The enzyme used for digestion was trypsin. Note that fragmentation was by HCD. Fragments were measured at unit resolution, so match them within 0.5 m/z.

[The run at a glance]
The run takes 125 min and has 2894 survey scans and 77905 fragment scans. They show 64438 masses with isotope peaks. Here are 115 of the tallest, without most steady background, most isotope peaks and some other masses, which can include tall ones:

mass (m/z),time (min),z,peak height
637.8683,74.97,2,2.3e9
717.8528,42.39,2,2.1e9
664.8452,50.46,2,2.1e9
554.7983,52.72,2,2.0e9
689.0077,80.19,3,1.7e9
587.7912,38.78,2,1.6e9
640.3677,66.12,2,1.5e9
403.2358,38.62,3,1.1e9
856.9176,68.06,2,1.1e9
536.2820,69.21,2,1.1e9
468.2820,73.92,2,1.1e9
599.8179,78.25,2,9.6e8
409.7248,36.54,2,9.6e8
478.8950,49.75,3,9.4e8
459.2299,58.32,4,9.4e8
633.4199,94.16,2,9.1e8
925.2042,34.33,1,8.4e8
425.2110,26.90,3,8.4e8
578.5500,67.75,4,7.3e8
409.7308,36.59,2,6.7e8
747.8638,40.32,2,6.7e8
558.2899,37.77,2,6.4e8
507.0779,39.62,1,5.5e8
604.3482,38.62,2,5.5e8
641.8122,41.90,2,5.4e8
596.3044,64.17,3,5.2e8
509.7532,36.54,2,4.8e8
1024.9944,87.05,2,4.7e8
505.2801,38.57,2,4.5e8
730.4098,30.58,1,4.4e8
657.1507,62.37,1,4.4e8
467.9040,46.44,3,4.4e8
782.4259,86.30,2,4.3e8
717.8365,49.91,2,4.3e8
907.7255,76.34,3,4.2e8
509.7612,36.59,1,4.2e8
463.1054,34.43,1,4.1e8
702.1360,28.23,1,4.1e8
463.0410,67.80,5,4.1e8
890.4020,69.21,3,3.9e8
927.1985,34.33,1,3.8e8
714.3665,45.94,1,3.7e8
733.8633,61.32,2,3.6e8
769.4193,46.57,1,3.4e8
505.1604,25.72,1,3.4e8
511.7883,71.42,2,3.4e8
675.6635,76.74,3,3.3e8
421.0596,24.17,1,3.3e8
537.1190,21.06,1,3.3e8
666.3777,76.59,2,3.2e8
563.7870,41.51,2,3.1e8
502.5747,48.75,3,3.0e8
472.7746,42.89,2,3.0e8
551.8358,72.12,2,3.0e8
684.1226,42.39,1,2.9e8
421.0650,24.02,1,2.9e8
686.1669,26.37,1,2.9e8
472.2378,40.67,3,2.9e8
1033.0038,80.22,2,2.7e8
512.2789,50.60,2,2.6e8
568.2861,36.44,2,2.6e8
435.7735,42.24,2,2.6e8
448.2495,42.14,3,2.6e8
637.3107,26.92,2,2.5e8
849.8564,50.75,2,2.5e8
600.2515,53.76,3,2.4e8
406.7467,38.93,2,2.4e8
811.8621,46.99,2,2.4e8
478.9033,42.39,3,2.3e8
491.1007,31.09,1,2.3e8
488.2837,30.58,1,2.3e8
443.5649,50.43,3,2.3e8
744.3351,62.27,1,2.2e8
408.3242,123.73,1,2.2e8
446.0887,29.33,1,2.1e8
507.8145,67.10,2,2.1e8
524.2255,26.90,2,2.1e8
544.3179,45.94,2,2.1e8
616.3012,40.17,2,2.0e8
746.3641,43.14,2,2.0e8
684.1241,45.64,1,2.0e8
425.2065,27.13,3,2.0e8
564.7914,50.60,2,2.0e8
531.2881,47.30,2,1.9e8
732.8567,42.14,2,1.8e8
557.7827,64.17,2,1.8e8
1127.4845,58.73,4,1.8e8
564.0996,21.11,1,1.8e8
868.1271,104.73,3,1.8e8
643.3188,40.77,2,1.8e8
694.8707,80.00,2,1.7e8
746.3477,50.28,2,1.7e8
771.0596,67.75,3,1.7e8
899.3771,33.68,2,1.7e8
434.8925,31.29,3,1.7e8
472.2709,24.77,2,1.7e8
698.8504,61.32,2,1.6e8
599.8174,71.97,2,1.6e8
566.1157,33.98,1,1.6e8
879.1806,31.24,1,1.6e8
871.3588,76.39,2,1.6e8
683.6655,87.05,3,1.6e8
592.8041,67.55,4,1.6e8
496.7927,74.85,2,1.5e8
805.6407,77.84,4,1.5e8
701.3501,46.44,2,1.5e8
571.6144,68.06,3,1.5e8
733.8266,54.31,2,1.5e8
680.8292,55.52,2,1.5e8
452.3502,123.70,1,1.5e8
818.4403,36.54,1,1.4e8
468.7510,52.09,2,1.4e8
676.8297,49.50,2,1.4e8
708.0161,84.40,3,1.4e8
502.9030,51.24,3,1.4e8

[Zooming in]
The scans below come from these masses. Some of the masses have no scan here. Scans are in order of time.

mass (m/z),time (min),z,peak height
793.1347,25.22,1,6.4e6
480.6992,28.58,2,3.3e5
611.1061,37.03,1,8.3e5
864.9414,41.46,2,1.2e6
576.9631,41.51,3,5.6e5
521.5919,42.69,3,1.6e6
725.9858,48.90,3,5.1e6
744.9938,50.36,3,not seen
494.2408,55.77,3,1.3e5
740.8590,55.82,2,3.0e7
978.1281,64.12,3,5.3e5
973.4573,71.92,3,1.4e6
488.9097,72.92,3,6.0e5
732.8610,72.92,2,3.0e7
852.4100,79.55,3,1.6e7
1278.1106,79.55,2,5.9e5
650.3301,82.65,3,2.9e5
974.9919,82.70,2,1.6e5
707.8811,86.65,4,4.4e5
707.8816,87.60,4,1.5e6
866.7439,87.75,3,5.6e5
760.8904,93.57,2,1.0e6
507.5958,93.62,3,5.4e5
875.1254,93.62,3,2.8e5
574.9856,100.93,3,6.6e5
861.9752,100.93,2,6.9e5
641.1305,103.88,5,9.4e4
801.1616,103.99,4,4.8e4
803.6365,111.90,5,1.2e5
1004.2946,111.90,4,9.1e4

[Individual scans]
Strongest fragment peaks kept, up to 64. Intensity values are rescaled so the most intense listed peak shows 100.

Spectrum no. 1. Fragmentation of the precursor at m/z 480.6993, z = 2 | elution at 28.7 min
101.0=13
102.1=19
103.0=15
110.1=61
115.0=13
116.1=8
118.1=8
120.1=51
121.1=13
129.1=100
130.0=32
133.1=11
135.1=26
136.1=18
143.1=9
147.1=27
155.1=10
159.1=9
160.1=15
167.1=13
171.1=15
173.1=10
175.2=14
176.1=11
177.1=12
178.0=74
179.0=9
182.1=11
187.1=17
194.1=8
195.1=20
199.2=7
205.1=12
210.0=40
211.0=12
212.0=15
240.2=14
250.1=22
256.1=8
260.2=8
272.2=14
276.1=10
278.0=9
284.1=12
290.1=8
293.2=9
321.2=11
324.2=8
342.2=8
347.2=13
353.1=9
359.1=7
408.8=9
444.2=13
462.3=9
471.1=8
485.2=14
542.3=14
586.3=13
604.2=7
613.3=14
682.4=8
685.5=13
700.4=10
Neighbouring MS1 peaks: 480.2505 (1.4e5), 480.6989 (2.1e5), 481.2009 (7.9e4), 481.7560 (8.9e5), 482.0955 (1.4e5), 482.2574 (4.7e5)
Proposed sequence: no reliable match

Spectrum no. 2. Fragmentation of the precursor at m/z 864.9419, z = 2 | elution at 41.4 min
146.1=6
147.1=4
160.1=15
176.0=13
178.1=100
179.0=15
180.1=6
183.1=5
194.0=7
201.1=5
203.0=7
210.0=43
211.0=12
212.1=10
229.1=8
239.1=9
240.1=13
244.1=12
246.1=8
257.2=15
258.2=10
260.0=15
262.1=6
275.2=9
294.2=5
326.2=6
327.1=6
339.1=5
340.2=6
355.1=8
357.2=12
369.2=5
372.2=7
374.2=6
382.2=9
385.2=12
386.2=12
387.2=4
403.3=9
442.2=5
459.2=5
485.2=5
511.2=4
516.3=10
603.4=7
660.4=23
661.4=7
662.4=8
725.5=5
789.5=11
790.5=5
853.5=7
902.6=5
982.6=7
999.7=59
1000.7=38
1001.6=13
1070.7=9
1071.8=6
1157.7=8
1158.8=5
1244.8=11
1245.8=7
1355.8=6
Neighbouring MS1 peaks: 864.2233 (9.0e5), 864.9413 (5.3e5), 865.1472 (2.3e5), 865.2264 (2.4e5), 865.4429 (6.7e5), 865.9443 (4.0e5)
Proposed sequence: IDQQSSAPLEGSLQQK
Assignment confidence: 99%
Also possible: none
Annotated peaks: {"201.1": "a2", "229.1": "b2", "257.2": "y2-H2O", "275.2": "y2", "339.1": "b3-H2O", "340.2": "b3-NH3", "357.2": "b3", "385.2": "y3-H2O", "386.2": "y3-NH3", "387.2": "y3-NH3 13C", "403.3": "y3", "485.2": "b4", "516.3": "y4", "603.4": "y5", "660.4": "y6", "661.4": "y6 13C", "789.5": "y7", "790.5": "y7 13C", "902.6": "y8", "982.6": "y9-NH3", "999.7": "y9", "1000.7": "y9 13C", "1070.7": "y10", "1071.8": "y10 13C", "1157.7": "y11", "1158.8": "y11 13C", "1244.8": "y12", "1245.8": "y12 13C", "1355.8": "y13-NH3"}

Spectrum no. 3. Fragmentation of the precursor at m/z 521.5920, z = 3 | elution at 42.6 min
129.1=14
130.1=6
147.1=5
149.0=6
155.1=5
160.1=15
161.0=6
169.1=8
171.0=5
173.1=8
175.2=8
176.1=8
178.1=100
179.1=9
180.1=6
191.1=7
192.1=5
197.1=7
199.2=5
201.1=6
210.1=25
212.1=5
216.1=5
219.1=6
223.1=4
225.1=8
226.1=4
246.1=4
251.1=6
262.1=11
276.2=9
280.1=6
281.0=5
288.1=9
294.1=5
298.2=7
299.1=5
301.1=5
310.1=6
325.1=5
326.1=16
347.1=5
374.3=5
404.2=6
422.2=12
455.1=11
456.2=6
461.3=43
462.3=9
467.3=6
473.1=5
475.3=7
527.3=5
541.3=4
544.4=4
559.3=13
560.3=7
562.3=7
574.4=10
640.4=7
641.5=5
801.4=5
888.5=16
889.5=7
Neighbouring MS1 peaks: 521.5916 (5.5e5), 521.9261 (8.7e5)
Proposed sequence: KGAFASLSELHC(+57.02)DK
Assignment confidence: 99%
Also possible: none
Annotated peaks: {"129.1": "y1-H2O or b3++", "147.1": "y1", "169.1": "b2-NH3", "262.1": "y2", "422.2": "y3", "475.3": "b5", "541.3": "y4-H2O", "544.4": "b6-H2O", "559.3": "y4", "801.4": "y6", "888.5": "y7", "889.5": "y7 13C"}

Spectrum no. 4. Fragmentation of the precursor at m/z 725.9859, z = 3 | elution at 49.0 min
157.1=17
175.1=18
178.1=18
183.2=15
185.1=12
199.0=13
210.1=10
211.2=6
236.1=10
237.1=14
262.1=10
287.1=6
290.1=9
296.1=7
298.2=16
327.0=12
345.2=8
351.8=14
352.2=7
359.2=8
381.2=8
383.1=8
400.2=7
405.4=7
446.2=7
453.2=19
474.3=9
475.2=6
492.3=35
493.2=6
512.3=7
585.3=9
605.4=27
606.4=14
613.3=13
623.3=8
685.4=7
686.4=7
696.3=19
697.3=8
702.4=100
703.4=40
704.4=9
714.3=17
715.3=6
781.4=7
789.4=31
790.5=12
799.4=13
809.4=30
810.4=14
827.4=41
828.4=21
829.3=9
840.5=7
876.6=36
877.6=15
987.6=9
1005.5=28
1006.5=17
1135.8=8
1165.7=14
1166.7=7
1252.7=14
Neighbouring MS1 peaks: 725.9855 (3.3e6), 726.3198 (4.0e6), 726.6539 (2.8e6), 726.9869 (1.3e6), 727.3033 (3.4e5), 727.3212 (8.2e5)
Proposed sequence: WEHC(+57.02)TIPSC(+57.02)ESSPLSTER
Assignment confidence: 99%
Also possible: none
Annotated peaks: {"157.1": "y1-H2O", "175.1": "y1", "298.2": "b2-H2O", "351.8": "y6++", "405.4": "y3", "453.2": "b3", "474.3": "y4-H2O", "492.3": "y4", "493.2": "y4 13C", "585.3": "a4", "605.4": "y5", "613.3": "b4", "686.4": "a5", "696.3": "b5-H2O", "697.3": "b5-H2O 13C", "702.4": "y6", "703.4": "y6 13C", "714.3": "b5", "715.3": "b5 13C", "789.4": "y7", "790.5": "y7 13C", "799.4": "a6", "809.4": "b6-H2O", "810.4": "b6-H2O 13C", "827.4": "b6", "828.4": "b6 13C", "876.6": "y8", "877.6": "y8 13C", "1005.5": "y9", "1006.5": "y9 13C", "1165.7": "y10", "1166.7": "y10 13C", "1252.7": "y11"}

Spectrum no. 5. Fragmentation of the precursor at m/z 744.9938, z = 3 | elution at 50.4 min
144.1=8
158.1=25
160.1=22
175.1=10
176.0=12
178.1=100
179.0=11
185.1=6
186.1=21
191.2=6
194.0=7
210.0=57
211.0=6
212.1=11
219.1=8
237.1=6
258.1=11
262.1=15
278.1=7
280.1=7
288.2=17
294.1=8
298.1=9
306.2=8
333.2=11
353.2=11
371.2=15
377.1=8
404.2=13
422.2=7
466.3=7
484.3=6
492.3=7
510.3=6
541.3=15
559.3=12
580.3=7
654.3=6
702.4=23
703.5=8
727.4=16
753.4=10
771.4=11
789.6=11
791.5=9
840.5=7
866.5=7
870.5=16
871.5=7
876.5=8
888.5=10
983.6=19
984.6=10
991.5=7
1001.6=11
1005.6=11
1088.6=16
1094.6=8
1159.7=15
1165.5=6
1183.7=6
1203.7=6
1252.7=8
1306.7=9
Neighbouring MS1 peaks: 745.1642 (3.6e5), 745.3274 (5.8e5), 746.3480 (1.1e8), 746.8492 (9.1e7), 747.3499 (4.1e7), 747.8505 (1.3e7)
Compared with scan 4, the neutral mass is about 57.02 Da heavier. Recurring here: scan 4's y1, y6, y7, y8, y9, y10 and y11. Moved by the same mass: scan 4's b3 to 510.3, b5 to 771.4.
Proposed sequence: (+57.02)-WEHC(+57.02)TIPSC(+57.02)ESSPLSTER
Assignment confidence: 50%
Also possible: WEH(+57.02)C(+57.02)TIPSC(+57.02)ESSPLSTER (20%); WE(+57.02)HC(+57.02)TIPSC(+57.02)ESSPLSTER (5%)
Localization is not certain.
Annotated peaks (best match): {"158.1": "y1-NH3", "175.1": "y1", "178.1": "b2-H2O++", "510.3": "b3", "702.4": "y6", "703.5": "y6 13C", "753.4": "b5-H2O", "771.4": "b5", "789.6": "y7", "866.5": "b6-H2O", "876.5": "y8", "1005.6": "y9", "1165.5": "y10", "1252.7": "y11"}

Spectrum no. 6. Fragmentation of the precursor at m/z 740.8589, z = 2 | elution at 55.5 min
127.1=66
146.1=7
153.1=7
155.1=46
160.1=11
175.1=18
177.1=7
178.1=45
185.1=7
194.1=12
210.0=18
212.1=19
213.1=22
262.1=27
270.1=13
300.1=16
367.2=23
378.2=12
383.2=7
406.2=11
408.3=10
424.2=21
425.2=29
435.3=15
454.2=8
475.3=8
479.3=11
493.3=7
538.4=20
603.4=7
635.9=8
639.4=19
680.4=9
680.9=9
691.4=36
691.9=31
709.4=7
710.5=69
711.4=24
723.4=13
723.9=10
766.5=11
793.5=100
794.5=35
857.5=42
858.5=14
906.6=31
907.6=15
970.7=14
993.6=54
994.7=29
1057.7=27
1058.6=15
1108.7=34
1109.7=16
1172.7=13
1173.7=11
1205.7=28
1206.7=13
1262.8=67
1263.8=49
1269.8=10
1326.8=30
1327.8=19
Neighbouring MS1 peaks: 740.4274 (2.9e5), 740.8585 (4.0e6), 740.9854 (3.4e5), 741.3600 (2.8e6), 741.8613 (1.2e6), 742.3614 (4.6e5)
Proposed sequence: GPGPDSLM(+15.99)ATLYSR
Assignment confidence: 99%
Also possible: none
Annotated peaks: {"127.1": "a2", "155.1": "b2", "175.1": "y1", "194.1": "b3-H2O", "212.1": "b3", "262.1": "y2", "406.2": "b5-H2O", "408.3": "y3-NH3", "424.2": "b5", "425.2": "y3", "493.3": "b6-H2O", "538.4": "y4", "639.4": "y5", "710.5": "y6", "711.4": "y6 13C", "857.5": "y7", "858.5": "y7 13C", "970.7": "y8", "1057.7": "y9", "1058.6": "y9 13C", "1172.7": "y10", "1173.7": "y10 13C", "1269.8": "y11", "1326.8": "y12", "1327.8": "y12 13C"}

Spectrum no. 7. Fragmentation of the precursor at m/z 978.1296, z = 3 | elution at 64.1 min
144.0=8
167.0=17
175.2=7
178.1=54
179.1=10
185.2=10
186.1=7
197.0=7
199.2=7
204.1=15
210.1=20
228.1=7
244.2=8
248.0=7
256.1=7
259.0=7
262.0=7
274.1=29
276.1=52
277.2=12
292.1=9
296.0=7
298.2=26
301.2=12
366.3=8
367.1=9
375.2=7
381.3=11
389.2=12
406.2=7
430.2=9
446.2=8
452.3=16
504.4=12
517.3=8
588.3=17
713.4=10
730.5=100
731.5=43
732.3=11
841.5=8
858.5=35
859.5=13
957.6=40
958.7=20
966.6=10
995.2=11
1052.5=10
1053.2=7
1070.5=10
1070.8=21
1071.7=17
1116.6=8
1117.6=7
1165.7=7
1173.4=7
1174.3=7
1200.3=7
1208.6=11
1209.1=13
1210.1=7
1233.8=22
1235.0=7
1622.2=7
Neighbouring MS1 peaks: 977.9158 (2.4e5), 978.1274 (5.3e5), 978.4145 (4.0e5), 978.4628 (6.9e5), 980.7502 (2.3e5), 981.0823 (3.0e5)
Proposed sequence: DC(+57.02)LQALEDGH(+57.02)DTSSIYLVKPENTNR
Assignment confidence: 40%
Also possible: DC(+57.02)LQALE(+57.02)DGHDTSSIYLVKPENTNR (15%); DC(+57.02)LQALEDGHD(+57.02)TSSIYLVKPENTNR (10%); DC(+57.02)LQALED(+57.02)GHDTSSIYLVKPENTNR (10%)
Localization is not certain.
Annotated peaks (best match): {"175.2": "y1", "276.1": "b2", "389.2": "b3", "504.4": "y4", "517.3": "b4", "588.3": "b5", "713.4": "y6-NH3", "730.5": "y6", "731.5": "y6 13C", "858.5": "y7", "859.5": "y7 13C", "957.6": "y8", "958.7": "y8 13C", "1070.8": "y9", "1071.7": "y9 13C", "1116.6": "y19++", "1173.4": "y20++", "1208.6": "y21++", "1233.8": "y10", "1235.0": "y10 13C"}

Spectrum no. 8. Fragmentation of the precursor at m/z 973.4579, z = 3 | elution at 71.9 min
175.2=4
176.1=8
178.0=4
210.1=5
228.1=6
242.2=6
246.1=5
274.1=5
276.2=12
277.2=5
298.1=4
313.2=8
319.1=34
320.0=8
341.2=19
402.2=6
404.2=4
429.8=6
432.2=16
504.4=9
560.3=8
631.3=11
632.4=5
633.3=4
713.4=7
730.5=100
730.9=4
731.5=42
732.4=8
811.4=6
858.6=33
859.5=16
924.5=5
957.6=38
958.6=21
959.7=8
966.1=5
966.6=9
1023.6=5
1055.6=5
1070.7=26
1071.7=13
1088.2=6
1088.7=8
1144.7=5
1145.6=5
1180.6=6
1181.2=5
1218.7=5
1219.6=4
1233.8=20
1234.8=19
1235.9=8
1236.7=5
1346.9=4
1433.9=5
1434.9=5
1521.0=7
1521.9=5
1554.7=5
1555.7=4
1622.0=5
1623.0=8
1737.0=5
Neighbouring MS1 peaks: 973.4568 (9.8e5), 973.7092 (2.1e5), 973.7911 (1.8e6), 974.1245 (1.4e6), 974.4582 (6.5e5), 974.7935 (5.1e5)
Proposed sequence: (+43.01)-DC(+57.02)LQALEDGHDTSSIYLVKPENTNR
Assignment confidence: 85%
Also possible: none
Annotated peaks: {"175.2": "y1", "319.1": "b2", "404.2": "a3", "429.8": "y7++", "432.2": "b3", "504.4": "y4", "560.3": "b4", "631.3": "b5", "632.4": "b5 13C", "713.4": "y6-NH3", "730.5": "y6", "811.4": "y14++", "858.6": "y7", "859.5": "y7 13C", "957.6": "y8", "958.6": "y8 13C", "966.1": "y17++", "1023.6": "y18++", "1070.7": "y9", "1071.7": "y9 13C", "1088.2": "y19++", "1144.7": "y20++", "1233.8": "y10", "1234.8": "y10 13C", "1346.9": "y11", "1433.9": "y12", "1521.0": "y13", "1521.9": "y13 13C", "1554.7": "b14-H2O", "1622.0": "y14", "1737.0": "y15"}

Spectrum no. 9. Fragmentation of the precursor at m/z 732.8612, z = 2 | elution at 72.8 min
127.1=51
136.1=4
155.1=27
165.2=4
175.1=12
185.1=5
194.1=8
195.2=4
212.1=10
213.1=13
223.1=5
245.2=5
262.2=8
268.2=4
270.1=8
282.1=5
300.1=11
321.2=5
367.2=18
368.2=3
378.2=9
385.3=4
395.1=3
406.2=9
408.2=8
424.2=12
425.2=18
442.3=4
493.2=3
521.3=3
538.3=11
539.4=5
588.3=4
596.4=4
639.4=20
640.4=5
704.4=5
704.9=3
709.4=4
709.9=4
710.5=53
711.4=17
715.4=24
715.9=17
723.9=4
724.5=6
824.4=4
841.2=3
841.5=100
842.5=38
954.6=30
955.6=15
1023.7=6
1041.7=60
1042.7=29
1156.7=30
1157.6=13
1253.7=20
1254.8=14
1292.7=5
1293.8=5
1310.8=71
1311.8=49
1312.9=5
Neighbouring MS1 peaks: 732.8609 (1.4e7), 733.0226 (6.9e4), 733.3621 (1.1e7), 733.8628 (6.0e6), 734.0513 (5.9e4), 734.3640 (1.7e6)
Relative to scan 6, the neutral mass is about 16.00 Da lighter. Shared peaks include that scan's b3, b5, y1, y2, y3, y4, y5 and y6. Moved by the same mass: that scan's y7 to 841.5, y8 to 954.6, y9 to 1041.7, y10 to 1156.7, y11 to 1253.7.
Proposed sequence: GPGPDSLMATLYSR
Assignment confidence: 99%
Also possible: none
Annotated peaks: {"127.1": "a2", "136.1": "Imm-Y", "155.1": "b2", "175.1": "y1", "194.1": "b3-H2O", "212.1": "b3", "245.2": "y2-NH3", "262.2": "y2", "406.2": "b5-H2O", "408.2": "y3-NH3", "424.2": "b5", "425.2": "y3", "493.2": "b6-H2O", "538.3": "y4", "539.4": "y4 13C", "596.4": "a7", "639.4": "y5", "640.4": "y5 13C", "704.4": "y13++", "710.5": "y6", "711.4": "y6 13C", "723.9": "parent-H2O++", "824.4": "y7-NH3", "841.5": "y7", "842.5": "y7 13C", "954.6": "y8", "955.6": "y8 13C", "1023.7": "y9-H2O", "1041.7": "y9", "1042.7": "y9 13C", "1156.7": "y10", "1157.6": "y10 13C", "1253.7": "y11", "1254.8": "y11 13C", "1292.7": "y12-H2O", "1293.8": "y12-H2O 13C", "1310.8": "y12", "1311.8": "y12 13C"}

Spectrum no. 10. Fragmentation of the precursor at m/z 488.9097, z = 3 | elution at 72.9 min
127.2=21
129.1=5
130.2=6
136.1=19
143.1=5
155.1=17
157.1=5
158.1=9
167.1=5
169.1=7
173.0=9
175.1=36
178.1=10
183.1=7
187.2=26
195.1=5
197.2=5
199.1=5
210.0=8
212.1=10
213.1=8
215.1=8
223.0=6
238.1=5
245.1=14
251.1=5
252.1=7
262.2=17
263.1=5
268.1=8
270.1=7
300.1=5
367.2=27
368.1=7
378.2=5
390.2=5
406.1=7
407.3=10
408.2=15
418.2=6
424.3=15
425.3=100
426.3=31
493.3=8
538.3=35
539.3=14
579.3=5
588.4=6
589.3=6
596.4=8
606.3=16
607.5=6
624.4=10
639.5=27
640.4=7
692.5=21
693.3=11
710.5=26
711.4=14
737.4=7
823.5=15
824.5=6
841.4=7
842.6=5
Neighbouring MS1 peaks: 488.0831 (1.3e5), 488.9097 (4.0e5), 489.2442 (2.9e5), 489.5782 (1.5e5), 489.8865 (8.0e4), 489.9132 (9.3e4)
Same neutral mass as scan 9, at another charge and at about the same time. Shared peaks include scan 9's b5, y1, y2, y3, y4, y5, y6 and y7.
Proposed sequence: GPGPDSLMATLYSR
Assignment confidence: 99%
Also possible: none
Annotated peaks: {"127.2": "a2", "136.1": "Imm-Y", "155.1": "b2", "158.1": "y1-NH3", "175.1": "y1", "212.1": "b3", "245.1": "y2-NH3", "262.2": "y2", "378.2": "b8++", "407.3": "y3-H2O", "408.2": "y3-NH3", "424.3": "b5", "425.3": "y3", "426.3": "y3 13C", "493.3": "b6-H2O", "538.3": "y4", "539.3": "y4 13C", "606.3": "b7-H2O", "607.5": "b7-H2O 13C", "624.4": "b7", "639.5": "y5", "640.4": "y5 13C", "692.5": "y6-H2O", "693.3": "y6-H2O 13C", "710.5": "y6", "711.4": "y6 13C", "841.4": "y7"}

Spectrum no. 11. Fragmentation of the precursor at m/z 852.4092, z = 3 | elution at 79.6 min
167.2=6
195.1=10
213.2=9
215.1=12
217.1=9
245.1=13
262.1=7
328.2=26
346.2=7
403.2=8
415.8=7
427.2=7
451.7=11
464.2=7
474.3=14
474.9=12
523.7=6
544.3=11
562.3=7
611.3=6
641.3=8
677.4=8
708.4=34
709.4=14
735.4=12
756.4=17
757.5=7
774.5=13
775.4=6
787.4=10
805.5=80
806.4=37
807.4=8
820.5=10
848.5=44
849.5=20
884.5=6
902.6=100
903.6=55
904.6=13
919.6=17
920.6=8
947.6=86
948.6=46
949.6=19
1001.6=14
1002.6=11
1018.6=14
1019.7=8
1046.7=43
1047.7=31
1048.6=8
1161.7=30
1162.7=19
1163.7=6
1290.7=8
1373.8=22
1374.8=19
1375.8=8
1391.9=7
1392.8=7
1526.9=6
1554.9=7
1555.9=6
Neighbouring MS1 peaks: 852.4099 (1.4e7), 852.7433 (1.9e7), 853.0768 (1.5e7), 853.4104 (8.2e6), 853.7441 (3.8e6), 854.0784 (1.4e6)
Proposed sequence: RPC(+57.02)FSSLVVDETYVPPPFSDDK
Assignment confidence: 99%
Also possible: none
Annotated peaks: {"262.1": "y2", "403.2": "y7++", "451.7": "y8++", "464.2": "y4", "474.3": "b8++", "544.3": "b4-NH3", "611.3": "y5", "708.4": "y6", "709.4": "y6 13C", "735.4": "b6", "787.4": "y7-H2O", "805.5": "y7", "806.4": "y7 13C", "820.5": "a7", "848.5": "b7", "849.5": "b7 13C", "884.5": "y8-H2O", "902.6": "y8", "903.6": "y8 13C", "919.6": "a8", "947.6": "b8", "948.6": "b8 13C", "1001.6": "y9", "1002.6": "y9 13C", "1018.6": "a9", "1046.7": "b9 or b18++", "1161.7": "b10", "1162.7": "b10 13C", "1290.7": "b11", "1373.8": "b12-H2O", "1374.8": "b12-H2O 13C", "1391.9": "b12", "1392.8": "b12 13C", "1526.9": "a13", "1554.9": "b13", "1555.9": "b13 13C"}

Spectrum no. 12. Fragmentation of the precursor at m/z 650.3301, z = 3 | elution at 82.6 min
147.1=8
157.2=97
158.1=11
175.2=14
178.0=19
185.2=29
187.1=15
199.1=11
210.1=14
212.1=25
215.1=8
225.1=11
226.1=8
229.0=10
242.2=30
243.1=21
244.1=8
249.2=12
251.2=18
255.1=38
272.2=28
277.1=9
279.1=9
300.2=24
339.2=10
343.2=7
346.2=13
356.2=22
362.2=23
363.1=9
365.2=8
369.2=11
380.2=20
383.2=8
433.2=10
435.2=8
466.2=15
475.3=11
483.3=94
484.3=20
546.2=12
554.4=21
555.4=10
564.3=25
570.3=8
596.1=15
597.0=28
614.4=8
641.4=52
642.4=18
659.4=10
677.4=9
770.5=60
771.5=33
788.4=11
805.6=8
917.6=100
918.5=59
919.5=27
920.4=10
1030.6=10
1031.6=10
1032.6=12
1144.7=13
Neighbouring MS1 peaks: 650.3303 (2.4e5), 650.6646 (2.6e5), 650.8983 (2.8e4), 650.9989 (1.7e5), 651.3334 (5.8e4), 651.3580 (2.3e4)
Proposed sequence: AIDYTIQNIFESAPNPR
Assignment confidence: 99%
Also possible: none
Annotated peaks: {"157.2": "a2 or y1-H2O", "175.2": "y1", "185.2": "b2", "242.2": "y4++", "272.2": "y2", "300.2": "b3", "435.2": "a4", "483.3": "y4", "484.3": "y4 13C", "546.2": "b5-H2O", "554.4": "y5", "555.4": "y5 13C", "564.3": "b5", "641.4": "y6", "642.4": "y6 13C", "659.4": "b6-H2O", "677.4": "b6", "770.5": "y7", "771.5": "y7 13C", "788.4": "b7-NH3", "805.6": "b7", "917.6": "y8", "918.5": "y8 13C", "1030.6": "y9", "1032.6": "b9", "1144.7": "y10"}

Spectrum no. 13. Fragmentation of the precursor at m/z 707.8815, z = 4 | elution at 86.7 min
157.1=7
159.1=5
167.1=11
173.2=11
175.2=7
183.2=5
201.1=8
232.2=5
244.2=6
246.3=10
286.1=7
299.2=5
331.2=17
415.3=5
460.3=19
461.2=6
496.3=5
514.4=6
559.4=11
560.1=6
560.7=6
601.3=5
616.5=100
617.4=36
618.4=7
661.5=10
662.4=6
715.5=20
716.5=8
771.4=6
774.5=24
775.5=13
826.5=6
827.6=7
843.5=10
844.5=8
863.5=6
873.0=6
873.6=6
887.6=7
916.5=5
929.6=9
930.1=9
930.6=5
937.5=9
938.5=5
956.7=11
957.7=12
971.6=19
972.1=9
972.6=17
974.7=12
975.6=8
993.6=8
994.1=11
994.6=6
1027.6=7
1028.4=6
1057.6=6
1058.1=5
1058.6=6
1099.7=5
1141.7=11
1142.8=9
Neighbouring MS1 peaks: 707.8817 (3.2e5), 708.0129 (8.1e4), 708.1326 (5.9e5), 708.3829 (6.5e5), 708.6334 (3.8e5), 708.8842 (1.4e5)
Proposed sequence: KGIQSFLLSIYNEH(+57.02)GIQQVGVEVGR
Assignment confidence: 50%
Also possible: KGIQSFLLSIYNE(+57.02)HGIQQVGVEVGR (25%)
Localization is not certain.
Annotated peaks (best match): {"175.2": "y1", "232.2": "y2", "299.2": "b3", "331.2": "y3 or b6++", "460.3": "y4", "461.2": "y4 13C", "496.3": "b5-H2O", "514.4": "b5", "559.4": "y5", "616.5": "y6", "617.4": "y6 13C", "661.5": "b6", "662.4": "b6 13C", "715.5": "y7", "716.5": "y7 13C", "774.5": "b7", "775.5": "b7 13C", "826.5": "y8-NH3", "843.5": "y8", "873.0": "b15++", "887.6": "b8", "929.6": "b16++", "956.7": "b9-H2O", "957.7": "b9-NH3", "971.6": "y9", "974.7": "b9", "975.6": "b9 13C", "993.6": "b17++", "1057.6": "b18++", "1141.7": "y11", "1142.8": "y11 13C"}

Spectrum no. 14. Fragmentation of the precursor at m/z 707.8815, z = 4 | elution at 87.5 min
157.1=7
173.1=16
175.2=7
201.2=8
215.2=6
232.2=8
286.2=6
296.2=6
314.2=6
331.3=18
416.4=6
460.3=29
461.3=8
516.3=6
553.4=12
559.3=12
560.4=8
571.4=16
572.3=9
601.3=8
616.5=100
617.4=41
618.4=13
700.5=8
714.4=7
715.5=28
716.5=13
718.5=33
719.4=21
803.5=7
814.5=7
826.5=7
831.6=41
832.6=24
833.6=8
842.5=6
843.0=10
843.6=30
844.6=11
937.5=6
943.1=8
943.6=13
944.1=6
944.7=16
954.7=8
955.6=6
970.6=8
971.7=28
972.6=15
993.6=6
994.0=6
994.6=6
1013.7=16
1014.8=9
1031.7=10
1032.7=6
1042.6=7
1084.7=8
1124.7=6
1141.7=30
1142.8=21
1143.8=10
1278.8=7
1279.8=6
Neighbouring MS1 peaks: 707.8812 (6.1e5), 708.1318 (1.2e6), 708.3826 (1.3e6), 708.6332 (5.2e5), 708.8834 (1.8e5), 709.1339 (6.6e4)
Proposed sequence: (+57.02)-KGIQSFLLSIYNEHGIQQVGVEVGR
Assignment confidence: 60%
Also possible: none
Annotated peaks: {"175.2": "y1", "232.2": "y2", "286.2": "b5++", "314.2": "y3-NH3", "331.3": "y3", "416.4": "b7++", "460.3": "y4", "461.3": "y4 13C", "516.3": "b9++", "553.4": "b5-H2O", "559.3": "y5", "571.4": "b5", "616.5": "y6", "617.4": "y6 13C", "700.5": "b6-H2O", "715.5": "y7", "716.5": "y7 13C", "718.5": "b6", "803.5": "a7", "814.5": "b7-NH3", "826.5": "y8-NH3", "831.6": "b7", "832.6": "b7 13C", "843.0": "y15++", "843.6": "y8", "943.1": "y17++", "944.7": "b8", "954.7": "y9-NH3", "955.6": "y9-NH3 13C", "971.7": "y9", "972.6": "y9 13C", "993.6": "b17++", "1013.7": "b9-H2O", "1014.8": "b9-H2O 13C", "1031.7": "b9", "1032.7": "b9 13C", "1084.7": "y10", "1124.7": "y11-NH3", "1141.7": "y11", "1142.8": "y11 13C", "1278.8": "y12"}

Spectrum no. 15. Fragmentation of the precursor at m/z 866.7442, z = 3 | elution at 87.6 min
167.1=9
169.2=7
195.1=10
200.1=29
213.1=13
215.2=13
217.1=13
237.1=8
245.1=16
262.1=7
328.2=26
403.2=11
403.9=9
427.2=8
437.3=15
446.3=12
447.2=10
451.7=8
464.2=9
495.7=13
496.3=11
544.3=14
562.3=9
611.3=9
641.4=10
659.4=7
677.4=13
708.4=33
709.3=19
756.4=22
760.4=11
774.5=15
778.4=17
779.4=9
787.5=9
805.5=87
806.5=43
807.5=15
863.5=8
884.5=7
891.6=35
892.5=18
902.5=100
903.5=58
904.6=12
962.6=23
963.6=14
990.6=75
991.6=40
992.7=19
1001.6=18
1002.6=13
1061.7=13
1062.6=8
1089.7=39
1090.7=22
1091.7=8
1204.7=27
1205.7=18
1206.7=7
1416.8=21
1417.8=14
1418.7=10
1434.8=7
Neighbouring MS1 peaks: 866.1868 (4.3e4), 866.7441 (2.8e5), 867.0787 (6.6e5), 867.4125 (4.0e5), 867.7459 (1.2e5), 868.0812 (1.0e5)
Compared with scan 11, this peptide measures about 43.01 Da heavier. Recurring here: that scan's y4, y5, y6, y7, y7++, y8, y8++ and y9. Shifted by that mass: that scan's b6 to 778.4, b7 to 891.6, b8 to 990.6, b10 to 1204.7, b12 to 1434.8.
Proposed sequence: (+43.01)-RPC(+57.02)FSSLVVDETYVPPPFSDDK
Assignment confidence: 80%
Also possible: none
Annotated peaks: {"200.1": "b1", "245.1": "y2-NH3", "262.1": "y2", "403.2": "y7++", "446.3": "y4-H2O or b7++", "451.7": "y8++", "464.2": "y4", "611.3": "y5", "708.4": "y6", "709.3": "y6 13C", "760.4": "b6-H2O", "778.4": "b6", "779.4": "b6 13C", "787.5": "y7-H2O", "805.5": "y7", "806.5": "y7 13C", "863.5": "a7", "884.5": "y8-H2O", "891.6": "b7", "892.5": "b7 13C", "902.5": "y8", "903.5": "y8 13C", "962.6": "a8", "990.6": "b8", "991.6": "b8 13C", "1001.6": "y9", "1002.6": "y9 13C", "1061.7": "a9", "1089.7": "b9", "1090.7": "b9 13C", "1204.7": "b10", "1205.7": "b10 13C", "1434.8": "b12"}

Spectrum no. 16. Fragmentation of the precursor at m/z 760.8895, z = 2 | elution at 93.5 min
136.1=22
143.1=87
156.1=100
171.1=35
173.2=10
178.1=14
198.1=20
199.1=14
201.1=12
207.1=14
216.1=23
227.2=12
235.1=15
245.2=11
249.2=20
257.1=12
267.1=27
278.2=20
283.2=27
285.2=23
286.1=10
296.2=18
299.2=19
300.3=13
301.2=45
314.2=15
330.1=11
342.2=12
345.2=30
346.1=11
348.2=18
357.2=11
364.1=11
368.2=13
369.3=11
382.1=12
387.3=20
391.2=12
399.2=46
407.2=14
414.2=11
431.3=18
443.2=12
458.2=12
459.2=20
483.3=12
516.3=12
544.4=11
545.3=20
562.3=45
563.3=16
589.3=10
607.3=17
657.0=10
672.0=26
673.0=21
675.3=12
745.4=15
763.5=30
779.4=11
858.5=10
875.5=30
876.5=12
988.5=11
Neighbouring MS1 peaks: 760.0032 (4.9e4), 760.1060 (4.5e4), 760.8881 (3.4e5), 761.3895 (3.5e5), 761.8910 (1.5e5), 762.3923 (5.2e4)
Proposed sequence: GIQSFLLSIYNEH
Assignment confidence: 99%
Also possible: none
Annotated peaks: {"136.1": "Imm-Y", "143.1": "a2", "156.1": "y1", "171.1": "b2", "267.1": "y2-H2O", "285.2": "y2", "299.2": "b3", "368.2": "b4-H2O", "399.2": "y3", "516.3": "b5-NH3", "545.3": "y4-NH3", "562.3": "y4", "563.3": "y4 13C", "675.3": "y5", "875.5": "y7", "876.5": "y7 13C", "988.5": "y8"}

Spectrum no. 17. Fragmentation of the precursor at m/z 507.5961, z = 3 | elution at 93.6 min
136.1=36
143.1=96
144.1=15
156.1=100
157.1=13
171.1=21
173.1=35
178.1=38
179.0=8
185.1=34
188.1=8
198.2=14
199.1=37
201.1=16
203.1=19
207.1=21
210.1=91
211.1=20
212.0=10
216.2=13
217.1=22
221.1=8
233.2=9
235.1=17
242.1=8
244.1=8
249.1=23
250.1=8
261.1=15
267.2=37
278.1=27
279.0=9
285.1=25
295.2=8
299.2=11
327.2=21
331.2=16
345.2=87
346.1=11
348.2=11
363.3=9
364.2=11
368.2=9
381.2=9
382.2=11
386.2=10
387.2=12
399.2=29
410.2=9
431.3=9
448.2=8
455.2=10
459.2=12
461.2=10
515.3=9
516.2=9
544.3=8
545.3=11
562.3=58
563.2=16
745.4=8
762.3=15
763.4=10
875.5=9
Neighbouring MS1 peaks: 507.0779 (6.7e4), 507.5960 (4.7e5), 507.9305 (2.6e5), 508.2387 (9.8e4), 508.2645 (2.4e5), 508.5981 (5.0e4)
Same neutral mass as scan 16, in a different charge state and at about the same time. Recurring here: scan 16's b2, b3, y1, y2, y3, y4 and y7.
Proposed sequence: GIQSFLLSIYNEH
Assignment confidence: 99%
Also possible: none
Annotated peaks: {"136.1": "Imm-Y", "143.1": "a2", "156.1": "y1", "171.1": "b2", "267.2": "y2-H2O or b5++", "285.1": "y2", "299.2": "b3", "368.2": "b4-H2O", "382.2": "y3-NH3 or y6++", "386.2": "b4", "399.2": "y3", "515.3": "b5-H2O", "516.2": "b5-NH3", "562.3": "y4", "563.2": "y4 13C", "745.4": "y6-NH3", "762.3": "y6", "875.5": "y7"}

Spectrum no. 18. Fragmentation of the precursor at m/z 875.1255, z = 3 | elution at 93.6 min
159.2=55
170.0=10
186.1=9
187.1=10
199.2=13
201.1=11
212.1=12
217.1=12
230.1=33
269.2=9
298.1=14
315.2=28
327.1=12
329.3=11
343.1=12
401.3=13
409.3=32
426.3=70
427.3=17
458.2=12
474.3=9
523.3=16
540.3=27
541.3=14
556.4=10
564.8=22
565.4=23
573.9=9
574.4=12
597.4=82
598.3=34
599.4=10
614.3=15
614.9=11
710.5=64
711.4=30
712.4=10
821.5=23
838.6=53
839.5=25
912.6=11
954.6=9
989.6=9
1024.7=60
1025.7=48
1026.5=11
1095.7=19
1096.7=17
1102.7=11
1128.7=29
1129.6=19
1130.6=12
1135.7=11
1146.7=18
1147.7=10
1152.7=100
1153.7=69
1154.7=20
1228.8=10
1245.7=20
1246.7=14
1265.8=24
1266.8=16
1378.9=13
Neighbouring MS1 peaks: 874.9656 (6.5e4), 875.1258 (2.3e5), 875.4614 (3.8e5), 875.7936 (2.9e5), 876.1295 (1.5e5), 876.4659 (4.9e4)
Proposed sequence: DNLDKPTQFSVLLGAWQLGNPGPR
Assignment confidence: 99%
Also possible: none
Annotated peaks: {"159.2": "Imm-W", "212.1": "b2-H2O", "230.1": "b2", "315.2": "a3", "329.3": "y3", "343.1": "b3", "409.3": "y4-NH3", "426.3": "y4", "427.3": "y4 13C", "458.2": "b4", "523.3": "y5-NH3", "540.3": "y5", "573.9": "b10++", "597.4": "y6", "598.3": "y6 13C", "710.5": "y7", "711.4": "y7 13C", "821.5": "y8-NH3", "838.6": "y8", "839.5": "y8 13C", "912.6": "b8", "1024.7": "y9", "1025.7": "y9 13C", "1095.7": "y10", "1128.7": "b10-H2O", "1135.7": "y11-NH3", "1146.7": "b10", "1147.7": "b10 13C", "1152.7": "y11", "1153.7": "y11 13C", "1228.8": "b11-NH3", "1245.7": "b11", "1246.7": "b11 13C", "1265.8": "y12", "1266.8": "y12 13C", "1378.9": "y13"}

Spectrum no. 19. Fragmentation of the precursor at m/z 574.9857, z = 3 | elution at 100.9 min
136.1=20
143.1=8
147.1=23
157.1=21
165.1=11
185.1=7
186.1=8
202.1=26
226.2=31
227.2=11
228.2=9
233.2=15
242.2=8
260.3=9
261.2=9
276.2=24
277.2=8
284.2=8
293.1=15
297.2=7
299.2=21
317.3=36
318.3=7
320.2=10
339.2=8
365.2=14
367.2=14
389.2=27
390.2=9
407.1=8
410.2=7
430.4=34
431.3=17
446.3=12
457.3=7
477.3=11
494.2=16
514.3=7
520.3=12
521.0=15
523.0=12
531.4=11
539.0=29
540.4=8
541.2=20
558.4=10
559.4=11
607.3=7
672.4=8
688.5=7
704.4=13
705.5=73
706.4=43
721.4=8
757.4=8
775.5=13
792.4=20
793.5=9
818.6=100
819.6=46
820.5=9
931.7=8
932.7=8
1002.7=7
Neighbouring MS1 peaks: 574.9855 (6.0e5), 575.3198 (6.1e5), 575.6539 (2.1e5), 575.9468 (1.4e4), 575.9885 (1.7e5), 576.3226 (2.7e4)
Proposed sequence: SNYELNAILFQLGIK
Assignment confidence: 99%
Also possible: none
Annotated peaks: {"136.1": "Imm-Y", "147.1": "y1", "185.1": "b2-NH3", "202.1": "b2", "260.3": "y2", "317.3": "y3", "365.2": "b3", "410.2": "y7++", "430.4": "y4", "477.3": "b4-NH3", "494.2": "b4", "540.4": "y5-H2O", "558.4": "y5", "607.3": "b5", "688.5": "y6-NH3", "705.5": "y6", "706.4": "y6 13C", "721.4": "b6", "792.4": "b7", "793.5": "b7 13C", "818.6": "y14++ or y7", "931.7": "y8", "1002.7": "y9"}

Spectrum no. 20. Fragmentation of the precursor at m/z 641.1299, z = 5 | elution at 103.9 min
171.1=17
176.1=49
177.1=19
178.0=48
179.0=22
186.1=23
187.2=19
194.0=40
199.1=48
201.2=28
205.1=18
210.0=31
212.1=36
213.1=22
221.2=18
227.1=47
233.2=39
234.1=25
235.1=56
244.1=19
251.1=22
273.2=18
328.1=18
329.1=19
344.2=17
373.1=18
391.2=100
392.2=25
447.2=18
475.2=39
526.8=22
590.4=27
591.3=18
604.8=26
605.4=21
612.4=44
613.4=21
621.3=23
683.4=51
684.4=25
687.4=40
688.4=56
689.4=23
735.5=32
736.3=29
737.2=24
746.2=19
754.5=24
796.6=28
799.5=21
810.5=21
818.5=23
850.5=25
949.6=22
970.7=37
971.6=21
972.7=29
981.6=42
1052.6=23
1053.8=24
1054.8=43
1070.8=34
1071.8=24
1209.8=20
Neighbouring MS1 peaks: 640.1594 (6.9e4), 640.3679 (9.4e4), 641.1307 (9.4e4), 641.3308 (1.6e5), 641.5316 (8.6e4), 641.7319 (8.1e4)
Proposed sequence: FGGEFTPELQANFQKVVTGVANALAHRYH
Assignment confidence: 90%
Also possible: none
Annotated peaks: {"373.1": "b4-H2O", "391.2": "b4", "392.2": "b4 13C", "475.2": "y3", "526.8": "y9++", "604.8": "y11++", "612.4": "y4", "613.4": "y4 13C", "621.3": "b6-H2O", "683.4": "y5", "684.4": "y5 13C", "754.5": "y14++", "796.6": "y6", "818.5": "y15++", "850.5": "y7-NH3", "981.6": "y8", "1052.6": "y9"}

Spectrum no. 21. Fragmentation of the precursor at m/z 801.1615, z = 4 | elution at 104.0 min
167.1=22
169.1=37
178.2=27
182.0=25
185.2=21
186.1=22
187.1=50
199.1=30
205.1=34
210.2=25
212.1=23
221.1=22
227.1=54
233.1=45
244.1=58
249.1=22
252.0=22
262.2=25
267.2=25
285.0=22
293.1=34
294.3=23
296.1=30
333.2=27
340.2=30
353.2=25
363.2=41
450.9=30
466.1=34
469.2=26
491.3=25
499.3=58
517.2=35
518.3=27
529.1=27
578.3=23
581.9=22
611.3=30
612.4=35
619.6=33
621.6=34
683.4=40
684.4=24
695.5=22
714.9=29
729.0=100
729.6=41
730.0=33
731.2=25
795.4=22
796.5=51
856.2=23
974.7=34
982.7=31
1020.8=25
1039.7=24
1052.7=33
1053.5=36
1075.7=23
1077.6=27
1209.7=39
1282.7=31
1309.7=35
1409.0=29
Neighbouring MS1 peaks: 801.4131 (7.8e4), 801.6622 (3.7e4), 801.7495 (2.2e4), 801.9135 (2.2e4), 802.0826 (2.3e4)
Same neutral mass as scan 20, in a different charge state and at about the same time. Shared peaks include scan 20's y4, y5, y6 and y9.
Proposed sequence: FGGEFTPELQANFQKVVTGVANALAHRYH
Assignment confidence: 90%
Also possible: none
Annotated peaks: {"187.1": "b2-H2O", "205.1": "b2", "244.1": "b3-H2O", "262.2": "b3", "491.3": "y8++", "612.4": "y4", "683.4": "y5", "796.5": "y6", "1039.7": "y19-H2O++", "1052.7": "y9", "1075.7": "b20++", "1282.7": "y23++", "1309.7": "y12", "1409.0": "y13"}

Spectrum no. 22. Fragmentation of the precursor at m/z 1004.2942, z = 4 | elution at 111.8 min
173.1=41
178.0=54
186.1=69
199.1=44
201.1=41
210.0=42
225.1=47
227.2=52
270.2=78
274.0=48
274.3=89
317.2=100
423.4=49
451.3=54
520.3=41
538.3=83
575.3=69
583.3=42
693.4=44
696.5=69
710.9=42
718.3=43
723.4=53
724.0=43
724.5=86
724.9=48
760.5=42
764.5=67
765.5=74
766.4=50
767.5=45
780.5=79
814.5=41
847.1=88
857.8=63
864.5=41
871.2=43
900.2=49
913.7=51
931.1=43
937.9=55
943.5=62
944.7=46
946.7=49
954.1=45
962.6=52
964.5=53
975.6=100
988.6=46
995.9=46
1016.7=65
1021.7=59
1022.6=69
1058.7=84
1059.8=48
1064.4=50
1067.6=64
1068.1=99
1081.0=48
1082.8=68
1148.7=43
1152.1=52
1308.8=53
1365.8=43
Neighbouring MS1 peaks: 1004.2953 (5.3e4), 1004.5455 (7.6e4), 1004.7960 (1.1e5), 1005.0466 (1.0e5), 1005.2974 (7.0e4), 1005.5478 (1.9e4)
Proposed sequence: LLSHSLLVTLAC(+57.02)HLPNDFTPAVHASLDKFLANVSTVL
Assignment confidence: 90%
Also possible: none
Annotated peaks: {"199.1": "a2", "227.2": "b2", "451.3": "b4", "538.3": "b5", "710.9": "y20+++", "723.4": "b13++", "764.5": "b7", "964.5": "b9", "1016.7": "b18++", "1148.7": "b11", "1308.8": "b12"}

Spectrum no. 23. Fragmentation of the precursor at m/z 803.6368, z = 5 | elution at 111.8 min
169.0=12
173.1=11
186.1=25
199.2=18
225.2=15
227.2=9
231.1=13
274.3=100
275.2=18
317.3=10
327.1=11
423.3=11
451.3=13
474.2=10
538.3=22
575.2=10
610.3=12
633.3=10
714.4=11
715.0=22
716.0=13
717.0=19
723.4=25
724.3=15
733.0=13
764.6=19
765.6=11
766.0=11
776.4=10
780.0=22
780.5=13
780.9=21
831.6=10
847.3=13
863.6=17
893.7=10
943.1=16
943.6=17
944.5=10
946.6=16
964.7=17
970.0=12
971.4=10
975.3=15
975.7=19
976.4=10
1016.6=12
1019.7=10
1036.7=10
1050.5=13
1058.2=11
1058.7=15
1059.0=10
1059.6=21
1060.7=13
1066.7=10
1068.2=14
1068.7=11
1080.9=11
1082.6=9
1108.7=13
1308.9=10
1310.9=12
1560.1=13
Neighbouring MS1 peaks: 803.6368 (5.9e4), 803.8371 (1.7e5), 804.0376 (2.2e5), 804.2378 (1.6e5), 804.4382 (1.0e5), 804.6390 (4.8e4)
Same neutral mass as scan 22, at another charge and at about the same time. Recurring here: scan 22's b2, b4, b5, b7, b9, b12, b13++ and b18++.
Proposed sequence: LLSHSLLVTLAC(+57.02)HLPNDFTPAVHASLDKFLANVSTVL
Assignment confidence: 90%
Also possible: none
Annotated peaks: {"199.2": "a2", "227.2": "b2", "231.1": "y2", "423.3": "a4 or b8-H2O++", "451.3": "b4", "538.3": "b5", "633.3": "b6-H2O", "723.4": "b13++", "764.6": "b7", "765.6": "b7 13C", "780.0": "b14++", "863.6": "b8", "943.1": "b17++", "946.6": "b9-H2O or y9-NH3", "964.7": "b9", "1016.6": "b18++", "1058.2": "b19-H2O++", "1308.9": "b12"}

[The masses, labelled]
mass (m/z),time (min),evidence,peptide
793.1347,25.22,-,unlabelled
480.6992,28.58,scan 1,unlabelled
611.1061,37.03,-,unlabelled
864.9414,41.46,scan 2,IDQQSSAPLEGSLQQK
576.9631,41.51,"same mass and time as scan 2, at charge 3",IDQQSSAPLEGSLQQK
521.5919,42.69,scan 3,KGAFASLSELHC(+57.02)DK
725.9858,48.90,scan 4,WEHC(+57.02)TIPSC(+57.02)ESSPLSTER
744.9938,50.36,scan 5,(+57.02)-WEHC(+57.02)TIPSC(+57.02)ESSPLSTER (uncertain)
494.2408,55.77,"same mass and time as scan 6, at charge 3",GPGPDSLM(+15.99)ATLYSR
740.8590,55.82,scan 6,GPGPDSLM(+15.99)ATLYSR
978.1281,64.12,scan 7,DC(+57.02)LQALEDGH(+57.02)DTSSIYLVKPENTNR (only a guess)
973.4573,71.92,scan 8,(+43.01)-DC(+57.02)LQALEDGHDTSSIYLVKPENTNR
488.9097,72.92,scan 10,GPGPDSLMATLYSR
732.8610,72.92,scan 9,GPGPDSLMATLYSR
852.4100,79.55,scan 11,RPC(+57.02)FSSLVVDETYVPPPFSDDK
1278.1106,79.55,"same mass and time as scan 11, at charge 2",RPC(+57.02)FSSLVVDETYVPPPFSDDK
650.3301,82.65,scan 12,AIDYTIQNIFESAPNPR
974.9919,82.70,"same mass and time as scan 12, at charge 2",AIDYTIQNIFESAPNPR
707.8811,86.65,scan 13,KGIQSFLLSIYNEH(+57.02)GIQQVGVEVGR (only a guess)
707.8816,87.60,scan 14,(+57.02)-KGIQSFLLSIYNEHGIQQVGVEVGR (uncertain)
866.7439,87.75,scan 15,(+43.01)-RPC(+57.02)FSSLVVDETYVPPPFSDDK (uncertain)
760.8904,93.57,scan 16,GIQSFLLSIYNEH
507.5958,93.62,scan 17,GIQSFLLSIYNEH
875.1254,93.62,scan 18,DNLDKPTQFSVLLGAWQLGNPGPR
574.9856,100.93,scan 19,SNYELNAILFQLGIK
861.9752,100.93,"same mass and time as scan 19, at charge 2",SNYELNAILFQLGIK
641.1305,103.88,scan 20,FGGEFTPELQANFQKVVTGVANALAHRYH
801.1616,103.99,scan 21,FGGEFTPELQANFQKVVTGVANALAHRYH
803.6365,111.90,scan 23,LLSHSLLVTLAC(+57.02)HLPNDFTPAVHASLDKFLANVSTVL
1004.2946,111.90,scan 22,LLSHSLLVTLAC(+57.02)HLPNDFTPAVHASLDKFLANVSTVL